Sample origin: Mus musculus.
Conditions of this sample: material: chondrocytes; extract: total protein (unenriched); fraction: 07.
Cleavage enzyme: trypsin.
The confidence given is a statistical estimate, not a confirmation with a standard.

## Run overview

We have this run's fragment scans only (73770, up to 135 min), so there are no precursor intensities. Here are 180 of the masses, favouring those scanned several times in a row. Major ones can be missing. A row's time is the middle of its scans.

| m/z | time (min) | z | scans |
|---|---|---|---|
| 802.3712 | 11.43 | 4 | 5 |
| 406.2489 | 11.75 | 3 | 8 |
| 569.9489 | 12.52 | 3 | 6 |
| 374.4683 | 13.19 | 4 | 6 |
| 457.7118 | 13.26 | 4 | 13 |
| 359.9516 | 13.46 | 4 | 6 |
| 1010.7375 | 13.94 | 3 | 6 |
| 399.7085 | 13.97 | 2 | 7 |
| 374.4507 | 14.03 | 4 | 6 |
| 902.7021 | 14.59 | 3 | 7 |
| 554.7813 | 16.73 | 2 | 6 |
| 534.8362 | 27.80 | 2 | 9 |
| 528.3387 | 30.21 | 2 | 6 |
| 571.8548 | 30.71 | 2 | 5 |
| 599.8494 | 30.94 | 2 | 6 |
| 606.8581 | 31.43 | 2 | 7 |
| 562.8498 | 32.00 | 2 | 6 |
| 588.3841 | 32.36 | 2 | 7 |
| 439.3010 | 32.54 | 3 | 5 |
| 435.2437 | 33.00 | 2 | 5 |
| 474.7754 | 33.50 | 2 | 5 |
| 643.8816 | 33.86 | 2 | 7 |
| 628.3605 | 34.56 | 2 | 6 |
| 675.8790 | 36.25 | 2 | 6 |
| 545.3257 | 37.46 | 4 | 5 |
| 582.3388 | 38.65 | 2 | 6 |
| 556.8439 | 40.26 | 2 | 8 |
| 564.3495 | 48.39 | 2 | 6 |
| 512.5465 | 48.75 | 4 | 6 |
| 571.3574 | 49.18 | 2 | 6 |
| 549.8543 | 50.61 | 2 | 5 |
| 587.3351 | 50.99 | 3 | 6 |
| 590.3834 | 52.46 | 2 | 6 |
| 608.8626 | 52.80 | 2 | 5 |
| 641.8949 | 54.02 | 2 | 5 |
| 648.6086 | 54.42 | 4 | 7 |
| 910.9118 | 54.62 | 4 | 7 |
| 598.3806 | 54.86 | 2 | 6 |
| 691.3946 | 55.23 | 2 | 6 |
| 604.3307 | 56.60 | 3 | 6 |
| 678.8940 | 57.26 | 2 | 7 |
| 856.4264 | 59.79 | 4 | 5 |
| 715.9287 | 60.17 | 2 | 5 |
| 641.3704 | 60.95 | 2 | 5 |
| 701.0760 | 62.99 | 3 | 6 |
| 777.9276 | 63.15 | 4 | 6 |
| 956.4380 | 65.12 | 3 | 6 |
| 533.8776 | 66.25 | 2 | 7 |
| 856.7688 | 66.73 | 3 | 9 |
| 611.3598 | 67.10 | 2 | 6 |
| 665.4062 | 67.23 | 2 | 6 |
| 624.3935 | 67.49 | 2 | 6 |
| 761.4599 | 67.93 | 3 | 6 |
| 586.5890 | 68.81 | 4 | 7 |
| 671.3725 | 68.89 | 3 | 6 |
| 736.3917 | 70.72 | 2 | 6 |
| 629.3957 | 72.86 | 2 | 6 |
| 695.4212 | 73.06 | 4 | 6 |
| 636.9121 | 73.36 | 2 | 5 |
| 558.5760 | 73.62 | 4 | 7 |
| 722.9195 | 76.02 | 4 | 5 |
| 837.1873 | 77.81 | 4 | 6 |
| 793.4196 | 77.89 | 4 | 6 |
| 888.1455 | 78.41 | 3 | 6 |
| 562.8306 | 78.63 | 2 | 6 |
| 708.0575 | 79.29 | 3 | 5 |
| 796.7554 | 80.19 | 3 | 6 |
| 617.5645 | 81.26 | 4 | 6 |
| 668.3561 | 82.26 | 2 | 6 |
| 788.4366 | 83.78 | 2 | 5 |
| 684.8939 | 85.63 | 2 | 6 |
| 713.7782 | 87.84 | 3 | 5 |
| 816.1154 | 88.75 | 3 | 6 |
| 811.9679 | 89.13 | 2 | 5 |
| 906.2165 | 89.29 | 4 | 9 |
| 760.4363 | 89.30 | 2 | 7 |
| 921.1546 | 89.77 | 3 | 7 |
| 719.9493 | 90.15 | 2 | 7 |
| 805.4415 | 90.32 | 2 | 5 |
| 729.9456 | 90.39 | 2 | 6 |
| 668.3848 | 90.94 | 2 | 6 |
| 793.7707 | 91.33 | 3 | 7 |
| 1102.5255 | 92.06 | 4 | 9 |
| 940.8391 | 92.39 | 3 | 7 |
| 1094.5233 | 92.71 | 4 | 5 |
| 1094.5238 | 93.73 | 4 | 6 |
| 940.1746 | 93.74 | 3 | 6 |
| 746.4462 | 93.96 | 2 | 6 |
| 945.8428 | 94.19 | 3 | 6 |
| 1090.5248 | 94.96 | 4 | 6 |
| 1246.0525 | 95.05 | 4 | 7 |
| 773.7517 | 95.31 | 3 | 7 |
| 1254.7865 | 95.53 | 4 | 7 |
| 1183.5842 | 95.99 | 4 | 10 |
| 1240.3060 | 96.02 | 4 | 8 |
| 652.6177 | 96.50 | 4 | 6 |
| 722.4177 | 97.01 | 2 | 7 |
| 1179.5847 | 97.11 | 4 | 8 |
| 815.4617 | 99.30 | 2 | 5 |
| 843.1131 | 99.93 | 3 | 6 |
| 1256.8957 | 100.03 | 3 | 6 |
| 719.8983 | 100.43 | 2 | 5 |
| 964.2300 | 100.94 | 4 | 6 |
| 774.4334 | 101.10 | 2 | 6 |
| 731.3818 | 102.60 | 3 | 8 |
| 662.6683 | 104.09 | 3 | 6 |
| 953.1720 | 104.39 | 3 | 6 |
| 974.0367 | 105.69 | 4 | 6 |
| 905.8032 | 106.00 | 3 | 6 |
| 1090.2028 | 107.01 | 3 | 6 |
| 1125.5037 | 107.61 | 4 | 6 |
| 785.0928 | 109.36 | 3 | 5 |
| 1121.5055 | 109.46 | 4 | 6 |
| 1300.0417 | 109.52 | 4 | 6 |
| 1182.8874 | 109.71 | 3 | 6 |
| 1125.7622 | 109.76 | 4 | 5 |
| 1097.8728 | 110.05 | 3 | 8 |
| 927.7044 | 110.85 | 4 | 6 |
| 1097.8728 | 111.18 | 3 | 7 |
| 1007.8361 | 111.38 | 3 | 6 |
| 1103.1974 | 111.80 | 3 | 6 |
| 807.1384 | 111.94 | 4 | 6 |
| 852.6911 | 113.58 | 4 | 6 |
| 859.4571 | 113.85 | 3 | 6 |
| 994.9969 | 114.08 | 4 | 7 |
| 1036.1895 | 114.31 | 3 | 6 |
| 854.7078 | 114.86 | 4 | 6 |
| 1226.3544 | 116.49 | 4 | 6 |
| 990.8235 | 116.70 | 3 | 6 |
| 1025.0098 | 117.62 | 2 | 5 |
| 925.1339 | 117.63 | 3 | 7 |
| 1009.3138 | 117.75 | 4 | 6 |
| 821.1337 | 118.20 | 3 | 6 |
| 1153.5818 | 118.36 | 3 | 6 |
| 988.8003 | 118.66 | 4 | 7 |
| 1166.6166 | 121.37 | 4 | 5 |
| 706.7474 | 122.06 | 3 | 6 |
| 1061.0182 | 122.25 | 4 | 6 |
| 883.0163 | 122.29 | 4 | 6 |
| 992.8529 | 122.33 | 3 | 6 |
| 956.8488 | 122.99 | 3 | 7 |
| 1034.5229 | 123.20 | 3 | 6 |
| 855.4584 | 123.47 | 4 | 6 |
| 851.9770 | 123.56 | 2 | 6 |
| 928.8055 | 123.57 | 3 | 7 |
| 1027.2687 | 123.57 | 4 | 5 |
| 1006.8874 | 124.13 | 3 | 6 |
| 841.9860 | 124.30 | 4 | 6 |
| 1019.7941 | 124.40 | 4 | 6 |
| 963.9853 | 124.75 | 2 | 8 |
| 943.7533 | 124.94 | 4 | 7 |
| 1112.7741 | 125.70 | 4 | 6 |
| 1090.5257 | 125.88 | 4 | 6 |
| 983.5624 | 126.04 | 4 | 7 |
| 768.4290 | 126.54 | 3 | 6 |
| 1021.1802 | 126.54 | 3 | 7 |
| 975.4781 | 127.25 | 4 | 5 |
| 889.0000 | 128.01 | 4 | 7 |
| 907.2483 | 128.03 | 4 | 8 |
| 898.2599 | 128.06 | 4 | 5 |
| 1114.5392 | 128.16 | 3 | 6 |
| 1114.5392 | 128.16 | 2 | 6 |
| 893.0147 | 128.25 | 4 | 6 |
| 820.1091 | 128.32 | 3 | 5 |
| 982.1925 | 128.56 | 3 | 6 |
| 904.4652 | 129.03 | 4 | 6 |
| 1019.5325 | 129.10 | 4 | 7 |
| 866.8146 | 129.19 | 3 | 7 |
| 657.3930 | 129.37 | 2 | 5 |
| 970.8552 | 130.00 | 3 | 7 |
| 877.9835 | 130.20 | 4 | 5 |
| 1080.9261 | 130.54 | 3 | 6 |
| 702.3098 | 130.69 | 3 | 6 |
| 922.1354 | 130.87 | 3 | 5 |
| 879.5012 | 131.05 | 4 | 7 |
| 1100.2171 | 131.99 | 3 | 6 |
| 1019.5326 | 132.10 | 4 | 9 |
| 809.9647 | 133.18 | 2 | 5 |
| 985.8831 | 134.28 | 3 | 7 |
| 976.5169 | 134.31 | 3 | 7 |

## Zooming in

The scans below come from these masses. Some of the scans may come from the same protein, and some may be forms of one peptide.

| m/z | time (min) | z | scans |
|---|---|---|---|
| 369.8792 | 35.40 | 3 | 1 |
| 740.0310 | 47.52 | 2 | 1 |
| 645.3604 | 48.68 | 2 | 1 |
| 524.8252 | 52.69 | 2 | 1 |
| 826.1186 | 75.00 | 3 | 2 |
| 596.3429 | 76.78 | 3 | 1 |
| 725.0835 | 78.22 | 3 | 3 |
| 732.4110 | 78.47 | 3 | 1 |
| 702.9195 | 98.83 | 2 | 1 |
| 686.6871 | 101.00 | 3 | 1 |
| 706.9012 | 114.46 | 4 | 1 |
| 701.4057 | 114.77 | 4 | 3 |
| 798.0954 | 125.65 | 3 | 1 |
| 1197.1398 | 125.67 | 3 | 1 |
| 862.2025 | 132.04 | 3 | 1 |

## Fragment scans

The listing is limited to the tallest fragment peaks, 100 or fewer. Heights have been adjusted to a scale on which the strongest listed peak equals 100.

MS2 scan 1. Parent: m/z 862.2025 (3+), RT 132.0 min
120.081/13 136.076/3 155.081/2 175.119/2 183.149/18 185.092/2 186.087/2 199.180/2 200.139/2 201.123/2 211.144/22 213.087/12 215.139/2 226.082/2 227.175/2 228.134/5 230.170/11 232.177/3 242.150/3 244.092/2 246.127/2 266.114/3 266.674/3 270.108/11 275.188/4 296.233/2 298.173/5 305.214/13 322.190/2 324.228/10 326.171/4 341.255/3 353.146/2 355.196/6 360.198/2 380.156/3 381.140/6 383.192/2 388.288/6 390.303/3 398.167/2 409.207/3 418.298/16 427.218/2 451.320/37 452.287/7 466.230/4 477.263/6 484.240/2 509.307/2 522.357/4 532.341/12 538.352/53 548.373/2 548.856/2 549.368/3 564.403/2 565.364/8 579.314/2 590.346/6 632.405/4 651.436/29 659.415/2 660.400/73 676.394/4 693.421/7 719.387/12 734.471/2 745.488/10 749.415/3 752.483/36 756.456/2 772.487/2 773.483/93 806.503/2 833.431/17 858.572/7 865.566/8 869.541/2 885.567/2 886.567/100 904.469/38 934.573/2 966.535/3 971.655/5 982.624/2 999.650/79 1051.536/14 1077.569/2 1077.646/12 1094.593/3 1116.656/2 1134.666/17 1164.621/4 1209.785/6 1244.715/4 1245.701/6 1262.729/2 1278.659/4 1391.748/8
Peptide: [TMTpro]-LNQLLLPLLQGPDITLSK[TMTpro] - very high, 99%
From: Anaphase-promoting complex subunit 5 (Anapc5, Q8BTZ4)
Peaks accounted for: 886.567 b5+; 773.483 b4+; 999.650 b6+; 660.400 b3+; 538.352 y2+; 451.320 y1+; 752.483 y4+; 651.436 y3+; 211.144 internal LP; 183.149 internal LP-CO; 1134.666 y8+; 418.298 b1+; 305.214 tag ion; 1077.646 y7+; 532.341 b2+; 213.087 internal PD; 270.108 internal GPD; 324.228 internal LLP; 745.488 a4+; 865.566 y5+; 452.287 internal PLLQ; 858.572 a5+; 1209.785 b8+; 1245.701 y9-NH3+; 971.655 a6+; 1244.715 y9-H2O+; 632.405 a3+; 326.171 internal PDI; 242.150 internal QL; 390.303 a1+; 982.624 b6-NH3+; 186.087 internal QG; 509.307 internal PLLQG; 869.541 b5-NH3+; 185.092 internal PD-CO; 383.192 internal GPDI; 427.218 internal PDIT; 734.471 y4-H2O+; 1116.656 y8-H2O+; 215.139 internal IT; 155.081 internal GP; 756.456 b4-NH3+; 398.167 internal QGPD; 1262.729 y9+; 199.180 internal LL-CO; 201.123 internal LS; 227.175 internal LL

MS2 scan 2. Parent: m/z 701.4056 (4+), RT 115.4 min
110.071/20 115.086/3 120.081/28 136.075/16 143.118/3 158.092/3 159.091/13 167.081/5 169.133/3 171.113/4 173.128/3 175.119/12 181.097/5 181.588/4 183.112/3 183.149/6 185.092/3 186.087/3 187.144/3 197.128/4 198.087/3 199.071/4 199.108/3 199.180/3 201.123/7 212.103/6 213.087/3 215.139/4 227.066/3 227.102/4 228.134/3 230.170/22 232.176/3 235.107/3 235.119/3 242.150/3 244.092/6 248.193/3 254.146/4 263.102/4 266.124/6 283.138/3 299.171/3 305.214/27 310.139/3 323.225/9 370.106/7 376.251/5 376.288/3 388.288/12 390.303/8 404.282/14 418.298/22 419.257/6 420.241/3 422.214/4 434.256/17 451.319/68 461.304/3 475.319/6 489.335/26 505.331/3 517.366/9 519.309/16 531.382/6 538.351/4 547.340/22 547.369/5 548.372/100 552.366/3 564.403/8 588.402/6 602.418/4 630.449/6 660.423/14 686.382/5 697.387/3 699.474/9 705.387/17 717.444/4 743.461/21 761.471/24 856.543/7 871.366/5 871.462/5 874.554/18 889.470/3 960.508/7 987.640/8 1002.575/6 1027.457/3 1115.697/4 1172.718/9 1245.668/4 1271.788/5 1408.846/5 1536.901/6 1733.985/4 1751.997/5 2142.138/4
Peptide: [TMTpro]-EILTLLQGVHQGTGFQDIPK[TMTpro] - very high, 99%
From: Translin (Tsn, Q62348)
Peaks accounted for: 548.372 y2+; 451.319 y1+; 120.081 imm F; 305.214 tag ion; 761.471 b4+; 547.340 b2+; 743.461 b4-H2O+; 110.071 imm H; 874.554 b5+; 434.256 b1+; 660.423 b3+; 1172.718 b8+; 987.640 b6+; 856.543 b5-H2O+; 1536.901 b11+; 266.124 internal HQ; 244.092 internal QD; 1271.788 b9+; 1751.997 b14+; 1408.846 b10+; 197.128 internal LT-H2O; 215.139 internal LT; 1115.697 b7+; 422.214 internal QGVH; 1733.985 b14-H2O+; 2142.138 b17+; 242.150 internal LQ; 158.092 internal QG-CO; 299.171 internal LQG; 186.087 internal QG; 187.144 internal LT-CO

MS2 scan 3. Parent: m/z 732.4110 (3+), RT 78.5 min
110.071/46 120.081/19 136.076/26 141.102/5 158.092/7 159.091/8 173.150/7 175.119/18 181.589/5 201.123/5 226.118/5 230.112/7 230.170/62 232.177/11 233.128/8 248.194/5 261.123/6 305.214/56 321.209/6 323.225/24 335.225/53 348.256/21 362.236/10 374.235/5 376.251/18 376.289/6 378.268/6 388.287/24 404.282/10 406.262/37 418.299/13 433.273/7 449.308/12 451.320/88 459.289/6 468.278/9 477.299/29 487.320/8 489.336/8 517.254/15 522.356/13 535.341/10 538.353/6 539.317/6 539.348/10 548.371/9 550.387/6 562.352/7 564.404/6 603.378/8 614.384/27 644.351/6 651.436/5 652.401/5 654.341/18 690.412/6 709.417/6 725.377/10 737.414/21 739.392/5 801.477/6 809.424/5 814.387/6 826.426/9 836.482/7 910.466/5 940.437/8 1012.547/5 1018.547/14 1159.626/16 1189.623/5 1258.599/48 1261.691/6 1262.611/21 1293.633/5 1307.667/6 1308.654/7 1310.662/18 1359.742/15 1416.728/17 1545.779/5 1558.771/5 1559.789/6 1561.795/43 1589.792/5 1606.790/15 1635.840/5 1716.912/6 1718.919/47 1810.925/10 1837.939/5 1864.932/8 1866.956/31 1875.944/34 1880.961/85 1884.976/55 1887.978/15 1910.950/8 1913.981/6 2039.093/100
Peptide: [TMTpro]-TAPYVVTGSVDQTVK[TMTpro] and a sodium ion in place of a proton (+21.982 Da), position not fixed by the fragments - high, 90%
From: Platelet-activating factor acetylhydrolase IB subunit beta (Pafah1b1, P63005)
Peaks accounted for: 451.320 y1+; 305.214 tag ion; 1718.919 y13+; 406.262 b1+; 477.299 b2+; 136.076 imm Y; 737.414 b4+; 1416.728 b11+; 1159.626 y8+; 1359.742 y10+; 449.308 a2+; 836.482 b5+; 550.387 y2+; 378.268 a1+; 459.289 b2-H2O+; 709.417 a4+; 651.436 y3+

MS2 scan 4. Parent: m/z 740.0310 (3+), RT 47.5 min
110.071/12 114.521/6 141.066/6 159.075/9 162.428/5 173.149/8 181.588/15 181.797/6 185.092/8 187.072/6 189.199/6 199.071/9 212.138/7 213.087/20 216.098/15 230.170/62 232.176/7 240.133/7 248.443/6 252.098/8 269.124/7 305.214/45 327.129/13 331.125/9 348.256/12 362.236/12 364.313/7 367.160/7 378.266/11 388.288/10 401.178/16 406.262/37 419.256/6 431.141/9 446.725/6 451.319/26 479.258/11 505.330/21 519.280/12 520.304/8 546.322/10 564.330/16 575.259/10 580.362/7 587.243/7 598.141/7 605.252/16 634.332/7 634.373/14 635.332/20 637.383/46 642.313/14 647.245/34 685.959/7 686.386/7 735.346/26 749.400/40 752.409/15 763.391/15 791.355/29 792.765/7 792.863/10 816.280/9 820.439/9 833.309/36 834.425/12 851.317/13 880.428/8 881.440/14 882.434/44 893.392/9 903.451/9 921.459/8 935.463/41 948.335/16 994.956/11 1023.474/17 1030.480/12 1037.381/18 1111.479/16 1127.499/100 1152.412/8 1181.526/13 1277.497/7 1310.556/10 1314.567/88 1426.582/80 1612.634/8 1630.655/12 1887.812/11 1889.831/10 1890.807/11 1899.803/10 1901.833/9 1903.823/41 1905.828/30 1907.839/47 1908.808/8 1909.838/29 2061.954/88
Peptide: [TMTpro]-TVEDADMDREDGEK[TMTpro] - very high, 99%
From: Anaphase-promoting complex subunit 5 (Anapc5, Q8BTZ4)
Peaks accounted for: 637.383 y3+; 305.214 tag ion; 935.463 b6+; 749.400 b4+; 406.262 b1+; 791.355 b11++; 735.346 y10++; 451.319 y1+; 505.330 b2+; 401.178 internal DRE; 752.409 y4+; 642.313 y8++; 634.373 b3+; 1181.526 b8+; 519.280 y6++; 378.266 a1+; 792.863 y11++; 820.439 b5+; 431.141 internal EDAD; 580.362 y2+

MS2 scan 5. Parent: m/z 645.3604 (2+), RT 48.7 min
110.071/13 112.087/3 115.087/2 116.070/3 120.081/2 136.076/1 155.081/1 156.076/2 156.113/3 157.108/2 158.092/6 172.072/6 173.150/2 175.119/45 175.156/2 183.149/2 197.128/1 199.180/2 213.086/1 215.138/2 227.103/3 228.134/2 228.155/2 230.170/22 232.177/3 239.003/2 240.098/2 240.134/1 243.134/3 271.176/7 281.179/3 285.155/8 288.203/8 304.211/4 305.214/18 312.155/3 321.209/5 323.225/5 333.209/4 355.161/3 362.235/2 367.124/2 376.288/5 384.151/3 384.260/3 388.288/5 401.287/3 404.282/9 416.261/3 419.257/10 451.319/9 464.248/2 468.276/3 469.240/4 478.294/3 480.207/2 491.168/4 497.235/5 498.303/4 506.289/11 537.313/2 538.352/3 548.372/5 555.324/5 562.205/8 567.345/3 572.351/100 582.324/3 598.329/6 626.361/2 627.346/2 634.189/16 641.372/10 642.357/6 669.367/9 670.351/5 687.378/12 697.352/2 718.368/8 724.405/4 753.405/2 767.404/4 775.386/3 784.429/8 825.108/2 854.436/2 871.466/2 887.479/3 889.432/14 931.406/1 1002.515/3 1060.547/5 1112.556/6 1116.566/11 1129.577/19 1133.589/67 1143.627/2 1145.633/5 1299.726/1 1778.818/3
Peptide: [TMTpro]-NSPN[Deamidated]GNLIR - very high, 99%
From: Cohesin subunit SA-1 (Stag1, Q9D3E6)
Peaks accounted for: 572.351 y5+; 175.119 y1+; 305.214 tag ion; 889.432 b6+; 687.378 y6+; 506.289 b2+; 419.257 b1+; 718.368 b4+; 288.203 y2+; 784.429 y7+; 285.155 internal GNL; 271.176 y2-NH3+; 158.092 y1-NH3+; 555.324 y5-NH3+; 670.351 y6-NH3+; 497.235 internal PN[Deamidated]GNL; 767.404 y7-NH3+; 498.303 y4-NH3+; 384.151 internal PN[Deamidated]GN; 401.287 y3+; 112.087 imm R-NH3; 384.260 y3-NH3+; 1002.515 b7+; 775.386 b5+; 478.294 a2+; 157.108 y1-H2O+; 871.466 y8+; 854.436 y8-NH3+

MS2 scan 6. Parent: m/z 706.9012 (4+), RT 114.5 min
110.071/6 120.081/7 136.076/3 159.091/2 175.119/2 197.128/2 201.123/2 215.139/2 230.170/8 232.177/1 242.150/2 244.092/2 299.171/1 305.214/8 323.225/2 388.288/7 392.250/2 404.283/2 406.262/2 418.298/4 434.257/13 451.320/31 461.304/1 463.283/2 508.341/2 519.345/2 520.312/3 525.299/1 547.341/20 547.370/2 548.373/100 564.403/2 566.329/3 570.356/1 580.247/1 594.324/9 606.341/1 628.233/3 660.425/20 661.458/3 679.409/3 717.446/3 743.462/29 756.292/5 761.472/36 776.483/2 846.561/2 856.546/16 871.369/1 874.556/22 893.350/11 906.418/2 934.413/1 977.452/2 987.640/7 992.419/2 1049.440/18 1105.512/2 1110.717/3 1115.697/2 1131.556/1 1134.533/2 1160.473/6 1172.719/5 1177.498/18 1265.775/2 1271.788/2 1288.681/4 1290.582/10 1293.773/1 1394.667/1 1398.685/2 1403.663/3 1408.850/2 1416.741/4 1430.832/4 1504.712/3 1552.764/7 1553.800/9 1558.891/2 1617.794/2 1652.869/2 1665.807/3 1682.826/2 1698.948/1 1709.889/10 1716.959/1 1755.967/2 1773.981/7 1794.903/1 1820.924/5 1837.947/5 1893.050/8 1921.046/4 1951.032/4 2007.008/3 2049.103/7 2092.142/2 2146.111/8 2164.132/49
Peptide: no peptide assigned

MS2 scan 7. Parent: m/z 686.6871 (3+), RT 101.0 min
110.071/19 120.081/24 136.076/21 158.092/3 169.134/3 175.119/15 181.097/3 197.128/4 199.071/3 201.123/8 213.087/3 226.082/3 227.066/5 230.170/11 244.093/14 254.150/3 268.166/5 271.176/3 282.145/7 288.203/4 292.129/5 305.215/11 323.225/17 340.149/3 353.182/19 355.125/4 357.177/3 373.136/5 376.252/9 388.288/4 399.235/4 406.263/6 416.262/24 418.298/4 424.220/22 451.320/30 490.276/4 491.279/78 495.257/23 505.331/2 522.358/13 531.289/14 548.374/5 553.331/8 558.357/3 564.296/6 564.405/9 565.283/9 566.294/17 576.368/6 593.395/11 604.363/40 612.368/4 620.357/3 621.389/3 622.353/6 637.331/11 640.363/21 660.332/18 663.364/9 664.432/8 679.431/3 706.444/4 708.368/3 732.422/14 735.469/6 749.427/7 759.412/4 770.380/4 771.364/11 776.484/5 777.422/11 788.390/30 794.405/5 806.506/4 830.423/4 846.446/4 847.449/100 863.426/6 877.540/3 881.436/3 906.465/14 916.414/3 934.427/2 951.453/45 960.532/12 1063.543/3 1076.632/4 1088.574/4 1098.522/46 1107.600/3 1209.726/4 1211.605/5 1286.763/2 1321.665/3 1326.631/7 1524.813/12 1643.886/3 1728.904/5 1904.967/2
Peptide: [TMTpro]-ADIQDIFYQEDQIR - very high, 99%
From: Small ribosomal subunit protein mS23 (Mrps23, Q8VE22)
Peaks accounted for: 847.449 b5+; 491.279 b2+; 1098.522 y8+; 951.453 y7+; 604.363 b3+; 788.390 y6+; 120.081 imm F; 416.262 y3+; 424.220 internal IFY; 136.076 imm Y; 660.332 y5+; 175.119 y1+; 732.422 b4+; 531.289 y4+; 244.093 internal QD; 960.532 b6+; 771.364 y6-NH3+; 305.215 tag ion; 376.252 b1+; 1326.631 y10+; 576.368 a3+; 1211.605 y9+; 292.129 internal YQ; 373.136 internal QED; 288.203 y2+; 770.380 y6-H2O+; 830.423 b5-NH3+; 399.235 y3-NH3+; 355.125 internal QED-H2O; 271.176 y2-NH3+; 158.092 y1-NH3+; 357.177 internal DIQ; 1107.600 b7+; 934.427 y7-NH3+

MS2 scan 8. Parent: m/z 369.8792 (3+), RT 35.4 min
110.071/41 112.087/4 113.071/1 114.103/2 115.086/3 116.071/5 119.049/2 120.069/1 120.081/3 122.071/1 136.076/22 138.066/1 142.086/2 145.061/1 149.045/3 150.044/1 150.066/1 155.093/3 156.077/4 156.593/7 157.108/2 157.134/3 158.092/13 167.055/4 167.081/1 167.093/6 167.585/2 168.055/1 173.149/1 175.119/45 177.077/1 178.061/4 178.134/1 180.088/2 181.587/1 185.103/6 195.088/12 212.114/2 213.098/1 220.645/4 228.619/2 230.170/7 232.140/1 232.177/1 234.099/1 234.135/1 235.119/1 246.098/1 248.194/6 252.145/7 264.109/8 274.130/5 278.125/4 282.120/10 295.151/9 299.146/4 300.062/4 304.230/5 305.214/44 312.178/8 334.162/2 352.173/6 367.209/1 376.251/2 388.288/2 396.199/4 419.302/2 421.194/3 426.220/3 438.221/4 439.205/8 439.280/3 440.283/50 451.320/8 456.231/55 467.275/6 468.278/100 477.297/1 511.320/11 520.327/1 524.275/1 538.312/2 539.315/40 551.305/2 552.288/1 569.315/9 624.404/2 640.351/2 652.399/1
Peptide: [TMTpro]-YALSGHR - very high, 99%
From: Platelet-activating factor acetylhydrolase IB subunit beta (Pafah1b1, P63005)
Peaks accounted for: 468.278 b1+; 456.231 y4+; 440.283 a1+; 175.119 y1+; 305.214 tag ion; 110.071 imm H; 539.315 b2+; 136.076 imm Y; 158.092 y1-NH3+; 195.088 internal GH; 511.320 a2+; 282.120 internal SGH; 295.151 y2-NH3+; 569.315 y5+; 439.205 y4-NH3+; 264.109 internal SGH-H2O; 312.178 y2+; 156.593 y2++; 167.093 internal GH-CO; 185.103 y3++; 352.173 y3-NH3+; 112.087 imm R-NH3; 438.221 y4-H2O+; 157.108 y1-H2O+; 228.619 y4++; 551.305 y5-H2O+; 640.351 y6+; 624.404 a3+; 652.399 b3+; 552.288 y5-NH3+; 145.061 internal SG

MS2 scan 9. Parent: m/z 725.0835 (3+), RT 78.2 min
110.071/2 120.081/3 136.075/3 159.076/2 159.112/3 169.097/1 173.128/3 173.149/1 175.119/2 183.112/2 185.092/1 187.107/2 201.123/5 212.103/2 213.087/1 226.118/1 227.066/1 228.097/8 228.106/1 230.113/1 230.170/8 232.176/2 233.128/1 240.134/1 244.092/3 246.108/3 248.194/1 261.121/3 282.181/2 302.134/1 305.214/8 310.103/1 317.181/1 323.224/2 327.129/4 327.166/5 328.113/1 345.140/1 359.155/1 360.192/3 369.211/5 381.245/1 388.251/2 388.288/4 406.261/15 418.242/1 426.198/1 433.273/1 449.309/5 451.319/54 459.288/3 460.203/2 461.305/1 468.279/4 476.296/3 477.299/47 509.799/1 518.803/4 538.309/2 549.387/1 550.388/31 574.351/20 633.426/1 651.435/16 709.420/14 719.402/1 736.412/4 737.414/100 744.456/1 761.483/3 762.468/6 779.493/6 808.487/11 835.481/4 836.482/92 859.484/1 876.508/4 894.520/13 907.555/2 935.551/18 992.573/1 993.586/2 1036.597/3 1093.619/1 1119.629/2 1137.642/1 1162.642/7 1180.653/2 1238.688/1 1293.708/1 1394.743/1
Against scan 3, this peptide measures about 21.98 Da lighter. Shared peaks include scan 3's b1+, b2+, b4+, b5+, y1+, y2+ and y3+. Shifted by that mass: that scan's b11+ to 1394.743, y8+ to 1137.642.
Peptide: [TMTpro]-TAPYVVTGSVDQTVK[TMTpro] - very high, 99%
From: Platelet-activating factor acetylhydrolase IB subunit beta (Pafah1b1, P63005)
Peaks accounted for: 737.414 b4+; 836.482 b5+; 451.319 y1+; 477.299 b2+; 550.388 y2+; 574.351 b3+; 935.551 b6+; 651.435 y3+; 406.261 b1+; 709.420 a4+; 894.520 y5+; 808.487 a5+; 228.097 internal TGS-H2O; 305.214 tag ion; 1162.642 b9-H2O+; 762.468 y4-NH3+; 779.493 y4+; 449.309 a2+; 201.123 internal VT; 327.129 internal DQT-H2O; 876.508 y5-H2O+; 459.288 b2-H2O+; 246.108 internal TGS; 261.121 internal PY; 244.092 internal DQ; 1036.597 b7+; 159.112 internal SV-CO; 360.192 internal PYV; 761.483 y4-H2O+; 173.128 internal VT-CO; 136.075 imm Y; 187.107 internal SV; 907.555 a6+; 1180.653 b9+; 159.076 internal TG; 183.112 internal VT-H2O; 993.586 y6+; 1119.629 y8-H2O+; 212.103 internal QT-H2O; 233.128 internal PY-CO; 302.134 internal SVD; 345.140 internal DQT; 359.155 internal GSVD; 1093.619 b8+; 381.245 y4-H2O++; 1137.642 y8+; 633.426 y3-H2O+; 230.113 internal QT; 1394.743 b11+; 719.402 precursor-NH3+++; 1238.688 y9+; 169.097 internal AP

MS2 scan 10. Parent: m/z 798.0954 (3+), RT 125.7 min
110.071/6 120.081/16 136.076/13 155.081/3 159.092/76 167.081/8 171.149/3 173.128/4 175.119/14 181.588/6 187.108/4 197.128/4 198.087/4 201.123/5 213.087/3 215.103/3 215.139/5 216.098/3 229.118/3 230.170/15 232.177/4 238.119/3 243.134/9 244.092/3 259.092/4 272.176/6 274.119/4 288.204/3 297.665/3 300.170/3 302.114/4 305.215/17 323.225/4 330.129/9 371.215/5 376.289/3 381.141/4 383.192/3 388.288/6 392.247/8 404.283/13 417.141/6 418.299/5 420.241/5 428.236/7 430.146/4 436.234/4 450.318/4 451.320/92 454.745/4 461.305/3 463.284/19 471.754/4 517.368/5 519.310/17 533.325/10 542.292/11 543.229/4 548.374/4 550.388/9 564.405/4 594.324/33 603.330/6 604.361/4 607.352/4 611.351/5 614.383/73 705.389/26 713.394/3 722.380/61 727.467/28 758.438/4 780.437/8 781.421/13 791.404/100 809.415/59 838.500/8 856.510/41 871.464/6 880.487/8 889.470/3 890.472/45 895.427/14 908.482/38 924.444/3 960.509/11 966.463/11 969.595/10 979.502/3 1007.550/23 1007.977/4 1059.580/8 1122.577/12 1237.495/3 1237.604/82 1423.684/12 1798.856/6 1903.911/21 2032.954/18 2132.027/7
Peptide: [TMTpro]-SAMQSVVDDWIELYK[TMTpro] - very high, 99%
From: Cohesin subunit SA-1 (Stag1, Q9D3E6)
Peaks accounted for: 791.404 b5-H2O+; 451.320 y1+; 1237.604 b9+; 159.092 imm W; 614.383 y2+; 722.380 b4+; 809.415 b5+; 890.472 b6-H2O+; 856.510 y4+; 908.482 b6+; 594.324 b3+; 727.467 y3+; 1007.550 b7+; 463.284 b2+; 305.215 tag ion; 136.076 imm Y; 781.421 a5+; 1423.684 b10+; 1122.577 b8+; 969.595 y5+; 243.134 internal IE; 330.129 internal VDD; 880.487 a6+; 392.247 b1+; 838.500 y4-H2O+; 272.176 internal WI-CO; 417.141 internal DDW; 215.139 internal IE-CO; 420.241 y4-NH3++; 302.114 internal DW; 198.087 internal QS-H2O; 274.119 internal DW-CO; 187.108 internal SV; 215.103 internal VD; 216.098 internal QS; 300.170 internal WI

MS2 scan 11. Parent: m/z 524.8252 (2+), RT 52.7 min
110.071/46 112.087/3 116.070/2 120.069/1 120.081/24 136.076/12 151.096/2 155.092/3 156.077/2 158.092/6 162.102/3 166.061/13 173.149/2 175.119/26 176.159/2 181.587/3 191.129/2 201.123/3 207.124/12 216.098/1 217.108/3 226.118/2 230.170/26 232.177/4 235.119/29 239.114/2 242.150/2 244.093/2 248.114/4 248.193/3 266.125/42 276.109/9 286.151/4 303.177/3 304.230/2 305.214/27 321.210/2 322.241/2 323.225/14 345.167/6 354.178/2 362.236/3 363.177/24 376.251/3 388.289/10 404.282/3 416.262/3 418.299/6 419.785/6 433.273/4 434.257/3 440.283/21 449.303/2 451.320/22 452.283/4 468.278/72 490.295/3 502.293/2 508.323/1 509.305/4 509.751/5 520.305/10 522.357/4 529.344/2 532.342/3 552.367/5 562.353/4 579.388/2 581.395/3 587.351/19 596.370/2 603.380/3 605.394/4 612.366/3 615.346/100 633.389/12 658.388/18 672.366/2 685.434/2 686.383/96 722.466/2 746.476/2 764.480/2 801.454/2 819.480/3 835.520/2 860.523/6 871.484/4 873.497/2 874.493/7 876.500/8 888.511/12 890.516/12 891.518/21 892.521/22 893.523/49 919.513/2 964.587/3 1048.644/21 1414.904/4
Peptide: [TMTpro]-GASLLQR - high, 90%
From: Protein KHNYN (Khnyn, Q80U38)
Peaks accounted for: 305.214 tag ion; 175.119 y1+; 1048.644 precursor+; 633.389 b4+; 520.305 b3+; 158.092 y1-NH3+; 286.151 y2-NH3+; 605.394 a4+; 433.273 b2+; 362.236 b1+; 112.087 imm R-NH3; 303.177 y2+; 416.262 y3+; 502.293 b3-H2O+; 529.344 y4+; 746.476 b5+

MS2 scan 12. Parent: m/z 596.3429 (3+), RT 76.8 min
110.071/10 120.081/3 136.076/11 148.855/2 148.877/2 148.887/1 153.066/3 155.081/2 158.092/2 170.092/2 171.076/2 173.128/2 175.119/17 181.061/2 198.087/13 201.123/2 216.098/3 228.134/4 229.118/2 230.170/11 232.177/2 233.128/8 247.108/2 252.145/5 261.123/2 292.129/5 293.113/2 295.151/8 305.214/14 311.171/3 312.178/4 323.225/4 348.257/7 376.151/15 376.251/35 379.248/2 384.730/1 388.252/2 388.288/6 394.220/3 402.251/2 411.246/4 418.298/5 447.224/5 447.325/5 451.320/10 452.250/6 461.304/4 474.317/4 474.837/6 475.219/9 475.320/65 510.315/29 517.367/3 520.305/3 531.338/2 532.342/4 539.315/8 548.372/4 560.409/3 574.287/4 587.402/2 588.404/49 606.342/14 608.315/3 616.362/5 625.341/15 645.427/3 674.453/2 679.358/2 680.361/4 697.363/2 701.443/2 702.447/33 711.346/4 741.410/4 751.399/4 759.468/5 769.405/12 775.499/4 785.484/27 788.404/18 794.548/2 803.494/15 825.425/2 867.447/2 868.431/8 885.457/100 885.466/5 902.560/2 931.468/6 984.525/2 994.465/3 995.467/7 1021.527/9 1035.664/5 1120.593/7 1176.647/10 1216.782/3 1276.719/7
Peptide: [TMTpro]-AVINTVPYDVVHR - very high, 99%
From: Trimethyllysine dioxygenase, mitochondrial (Tmlhe, Q91ZE0)
Peaks accounted for: 885.457 y7+; 475.320 b2+; 588.404 b3+; 376.251 b1+; 702.447 b4+; 510.315 y4+; 785.484 b5-H2O+; 788.404 y6+; 175.119 y1+; 803.494 b5+; 625.341 y5+; 376.151 internal PYD; 305.214 tag ion; 198.087 internal NT-H2O; 136.076 imm Y; 110.071 imm H; 475.219 internal VPYD; 295.151 y2-NH3+; 233.128 internal PY-CO; 868.431 y7-NH3+; 348.257 a1+; 447.325 a2+; 574.287 internal PYDVV; 312.178 y2+; 711.346 internal PYDVVH; 228.134 internal IN; 775.499 a5+; 411.246 y3+; 216.098 internal NT; 608.315 y5-NH3+; 394.220 y3-NH3+; 560.409 a3+; 261.123 internal PY; 201.123 internal TV; 674.453 a4+; 984.525 y8+; 158.092 y1-NH3+; 173.128 internal TV-CO; 867.447 y7-H2O+; 902.560 b6+

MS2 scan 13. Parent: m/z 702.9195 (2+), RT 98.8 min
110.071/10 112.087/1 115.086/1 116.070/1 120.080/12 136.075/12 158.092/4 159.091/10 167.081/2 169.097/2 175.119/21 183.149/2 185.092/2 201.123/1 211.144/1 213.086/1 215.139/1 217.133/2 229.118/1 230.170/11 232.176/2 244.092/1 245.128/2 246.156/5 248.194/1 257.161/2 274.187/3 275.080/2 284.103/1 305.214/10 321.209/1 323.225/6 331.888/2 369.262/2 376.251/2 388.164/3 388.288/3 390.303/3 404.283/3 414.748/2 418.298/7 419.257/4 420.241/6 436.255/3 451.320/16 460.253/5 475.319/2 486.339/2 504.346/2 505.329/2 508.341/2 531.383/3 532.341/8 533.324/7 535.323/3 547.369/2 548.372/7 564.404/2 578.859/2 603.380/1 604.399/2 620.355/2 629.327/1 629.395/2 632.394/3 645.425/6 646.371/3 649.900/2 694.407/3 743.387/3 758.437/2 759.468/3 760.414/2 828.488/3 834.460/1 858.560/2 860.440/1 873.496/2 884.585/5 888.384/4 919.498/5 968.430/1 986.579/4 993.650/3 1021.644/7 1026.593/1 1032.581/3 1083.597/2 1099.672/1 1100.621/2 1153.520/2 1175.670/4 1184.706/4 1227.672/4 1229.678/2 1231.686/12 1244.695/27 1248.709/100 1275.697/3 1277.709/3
Peptide: [TMTpro]-NLLNC[Carbamidomethyl]LVVR - very high, 99%
From: Cullin-7 (Cul7, Q8VE73)
Peaks accounted for: 175.119 y1+; 305.214 tag ion; 532.341 b2+; 645.425 b3+; 919.498 b5+; 419.257 b1+; 158.092 y1-NH3+; 986.579 y8+; 759.468 b4+; 743.387 y6-NH3+; 694.407 precursor-NH3++; 274.187 y2+; 1032.581 b6+; 646.371 y5+; 873.496 y7+; 486.339 y4+; 760.414 y6+; 504.346 a2+; 257.161 y2-NH3+; 112.087 imm R-NH3

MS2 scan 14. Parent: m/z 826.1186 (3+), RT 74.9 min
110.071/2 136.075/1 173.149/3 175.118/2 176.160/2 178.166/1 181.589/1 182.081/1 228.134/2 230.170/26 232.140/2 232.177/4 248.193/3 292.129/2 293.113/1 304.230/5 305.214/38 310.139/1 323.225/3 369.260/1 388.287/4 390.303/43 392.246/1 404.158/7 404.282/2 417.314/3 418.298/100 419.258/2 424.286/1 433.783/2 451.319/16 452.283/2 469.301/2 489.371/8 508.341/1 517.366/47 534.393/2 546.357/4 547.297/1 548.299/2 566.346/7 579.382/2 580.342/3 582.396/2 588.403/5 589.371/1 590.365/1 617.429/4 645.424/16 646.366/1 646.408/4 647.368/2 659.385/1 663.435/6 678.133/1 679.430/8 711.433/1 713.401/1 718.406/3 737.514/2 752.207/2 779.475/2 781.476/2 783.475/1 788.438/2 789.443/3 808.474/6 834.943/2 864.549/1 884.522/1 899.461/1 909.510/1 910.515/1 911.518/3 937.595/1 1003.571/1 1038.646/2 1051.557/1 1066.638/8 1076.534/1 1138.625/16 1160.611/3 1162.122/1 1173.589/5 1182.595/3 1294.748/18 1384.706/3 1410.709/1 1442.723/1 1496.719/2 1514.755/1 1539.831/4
Peptide: [TMTpro]-K[TMTpro]EAELDMNEELDK[TMTpro] - very high, 99%
From: Platelet-activating factor acetylhydrolase IB subunit beta (Pafah1b1, P63005)
Peaks accounted for: 305.214 tag ion; 1294.748 b6+; 451.319 y1+; 1066.638 b4+; 679.430 y3+; 566.346 y2+; 808.474 y4+; 1539.831 b8+; 1182.595 y7+; 1038.646 a4+; 834.943 b9++; 469.301 b3++; 737.514 b1+; 433.783 b2++; 937.595 b3+; 590.365 b5++; 1051.557 y6+; 899.461 b10++; 369.260 b1++; 1410.709 y9+; 713.401 b7++
Looks chimeric with: [TMTpro]-NEVAALTAAGK[TMTpro] (2+), giving 508.341 y2+; 548.299 b2+; 579.382 y3+; 647.368 b3+; 718.406 b4+; 789.443 b5+; 864.549 y6+; 1003.571 b7+

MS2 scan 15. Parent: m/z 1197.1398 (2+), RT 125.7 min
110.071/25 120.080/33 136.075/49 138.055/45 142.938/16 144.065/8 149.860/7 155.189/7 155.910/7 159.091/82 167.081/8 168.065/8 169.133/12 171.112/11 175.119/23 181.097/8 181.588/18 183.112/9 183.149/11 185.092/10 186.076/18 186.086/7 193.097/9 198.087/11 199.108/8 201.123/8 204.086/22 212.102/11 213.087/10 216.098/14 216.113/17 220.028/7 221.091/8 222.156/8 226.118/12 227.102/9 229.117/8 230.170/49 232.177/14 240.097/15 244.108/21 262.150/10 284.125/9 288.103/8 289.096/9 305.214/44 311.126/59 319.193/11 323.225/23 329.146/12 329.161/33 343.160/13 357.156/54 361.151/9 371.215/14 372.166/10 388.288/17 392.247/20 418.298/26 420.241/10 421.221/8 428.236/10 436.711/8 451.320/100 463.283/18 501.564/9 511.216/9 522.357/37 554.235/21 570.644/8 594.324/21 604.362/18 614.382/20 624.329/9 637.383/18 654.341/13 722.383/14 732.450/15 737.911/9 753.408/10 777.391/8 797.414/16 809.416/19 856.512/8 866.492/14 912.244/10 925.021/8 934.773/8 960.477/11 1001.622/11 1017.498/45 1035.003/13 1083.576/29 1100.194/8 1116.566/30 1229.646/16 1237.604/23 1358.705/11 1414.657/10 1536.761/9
Peptide: [TMTpro]-SAMQSVVDDWIELYK[TMTpro] via the M+1 peak - very high, 99%
From: Cohesin subunit SA-1 (Stag1, Q9D3E6)
Peaks accounted for: 451.320 y1+; 159.091 imm W; 136.075 imm Y; 305.214 tag ion; 1237.604 b9+; 594.324 b3+; 614.382 y2+; 392.247 b1+; 809.416 b5+; 463.283 b2+; 722.383 b4+; 1536.761 b11+; 856.512 y4+

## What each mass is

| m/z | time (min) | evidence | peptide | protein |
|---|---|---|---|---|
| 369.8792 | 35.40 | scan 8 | [TMTpro]-YALSGHR | Pafah1b1 |
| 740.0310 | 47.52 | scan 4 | [TMTpro]-TVEDADMDREDGEK[TMTpro] | Anapc5 |
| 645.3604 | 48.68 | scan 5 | [TMTpro]-NSPN[Deamidated]GNLIR | Stag1 |
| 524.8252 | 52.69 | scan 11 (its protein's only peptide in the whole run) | [TMTpro]-GASLLQR | Khnyn (rests on one peptide) |
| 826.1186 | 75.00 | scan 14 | [TMTpro]-K[TMTpro]EAELDMNEELDK[TMTpro] | Pafah1b1 |
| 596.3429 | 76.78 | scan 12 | [TMTpro]-AVINTVPYDVVHR | Tmlhe |
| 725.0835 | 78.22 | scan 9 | [TMTpro]-TAPYVVTGSVDQTVK[TMTpro] | Pafah1b1 |
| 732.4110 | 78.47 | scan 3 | [TMTpro]-TAPYVVTGSVDQTVK[TMTpro], carrying a sodium ion in place of a proton (+21.982 Da) at an undetermined site | Pafah1b1 |
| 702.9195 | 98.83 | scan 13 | [TMTpro]-NLLNC[Carbamidomethyl]LVVR | Cul7 |
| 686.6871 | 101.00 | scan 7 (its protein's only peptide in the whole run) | [TMTpro]-ADIQDIFYQEDQIR | Mrps23 (rests on one peptide) |
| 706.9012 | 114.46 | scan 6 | unknown | - |
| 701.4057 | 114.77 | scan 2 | [TMTpro]-EILTLLQGVHQGTGFQDIPK[TMTpro] | Tsn |
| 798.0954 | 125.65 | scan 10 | [TMTpro]-SAMQSVVDDWIELYK[TMTpro] | Stag1 |
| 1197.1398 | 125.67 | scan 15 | [TMTpro]-SAMQSVVDDWIELYK[TMTpro] via the M+1 peak | Stag1 |
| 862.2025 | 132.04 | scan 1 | [TMTpro]-LNQLLLPLLQGPDITLSK[TMTpro] | Anapc5 |

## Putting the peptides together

- Scans 1 and 4: 2 peptides of Anaphase-promoting complex subunit 5 (Anapc5, Q8BTZ4). These scans cover residues 48-65 and 157-170 of its 740 residues.
- Scans 3, 8, 9 and 14: 3 peptides of Platelet-activating factor acetylhydrolase IB subunit beta (Pafah1b1, P63005). These scans cover residues 33-45, 102-108 and 391-405 of its 410 residues.
- Scans 5, 10 and 15: 2 peptides of Cohesin subunit SA-1 (Stag1, Q9D3E6). These scans cover residues 96-110 and 458-466 of its 1258 residues.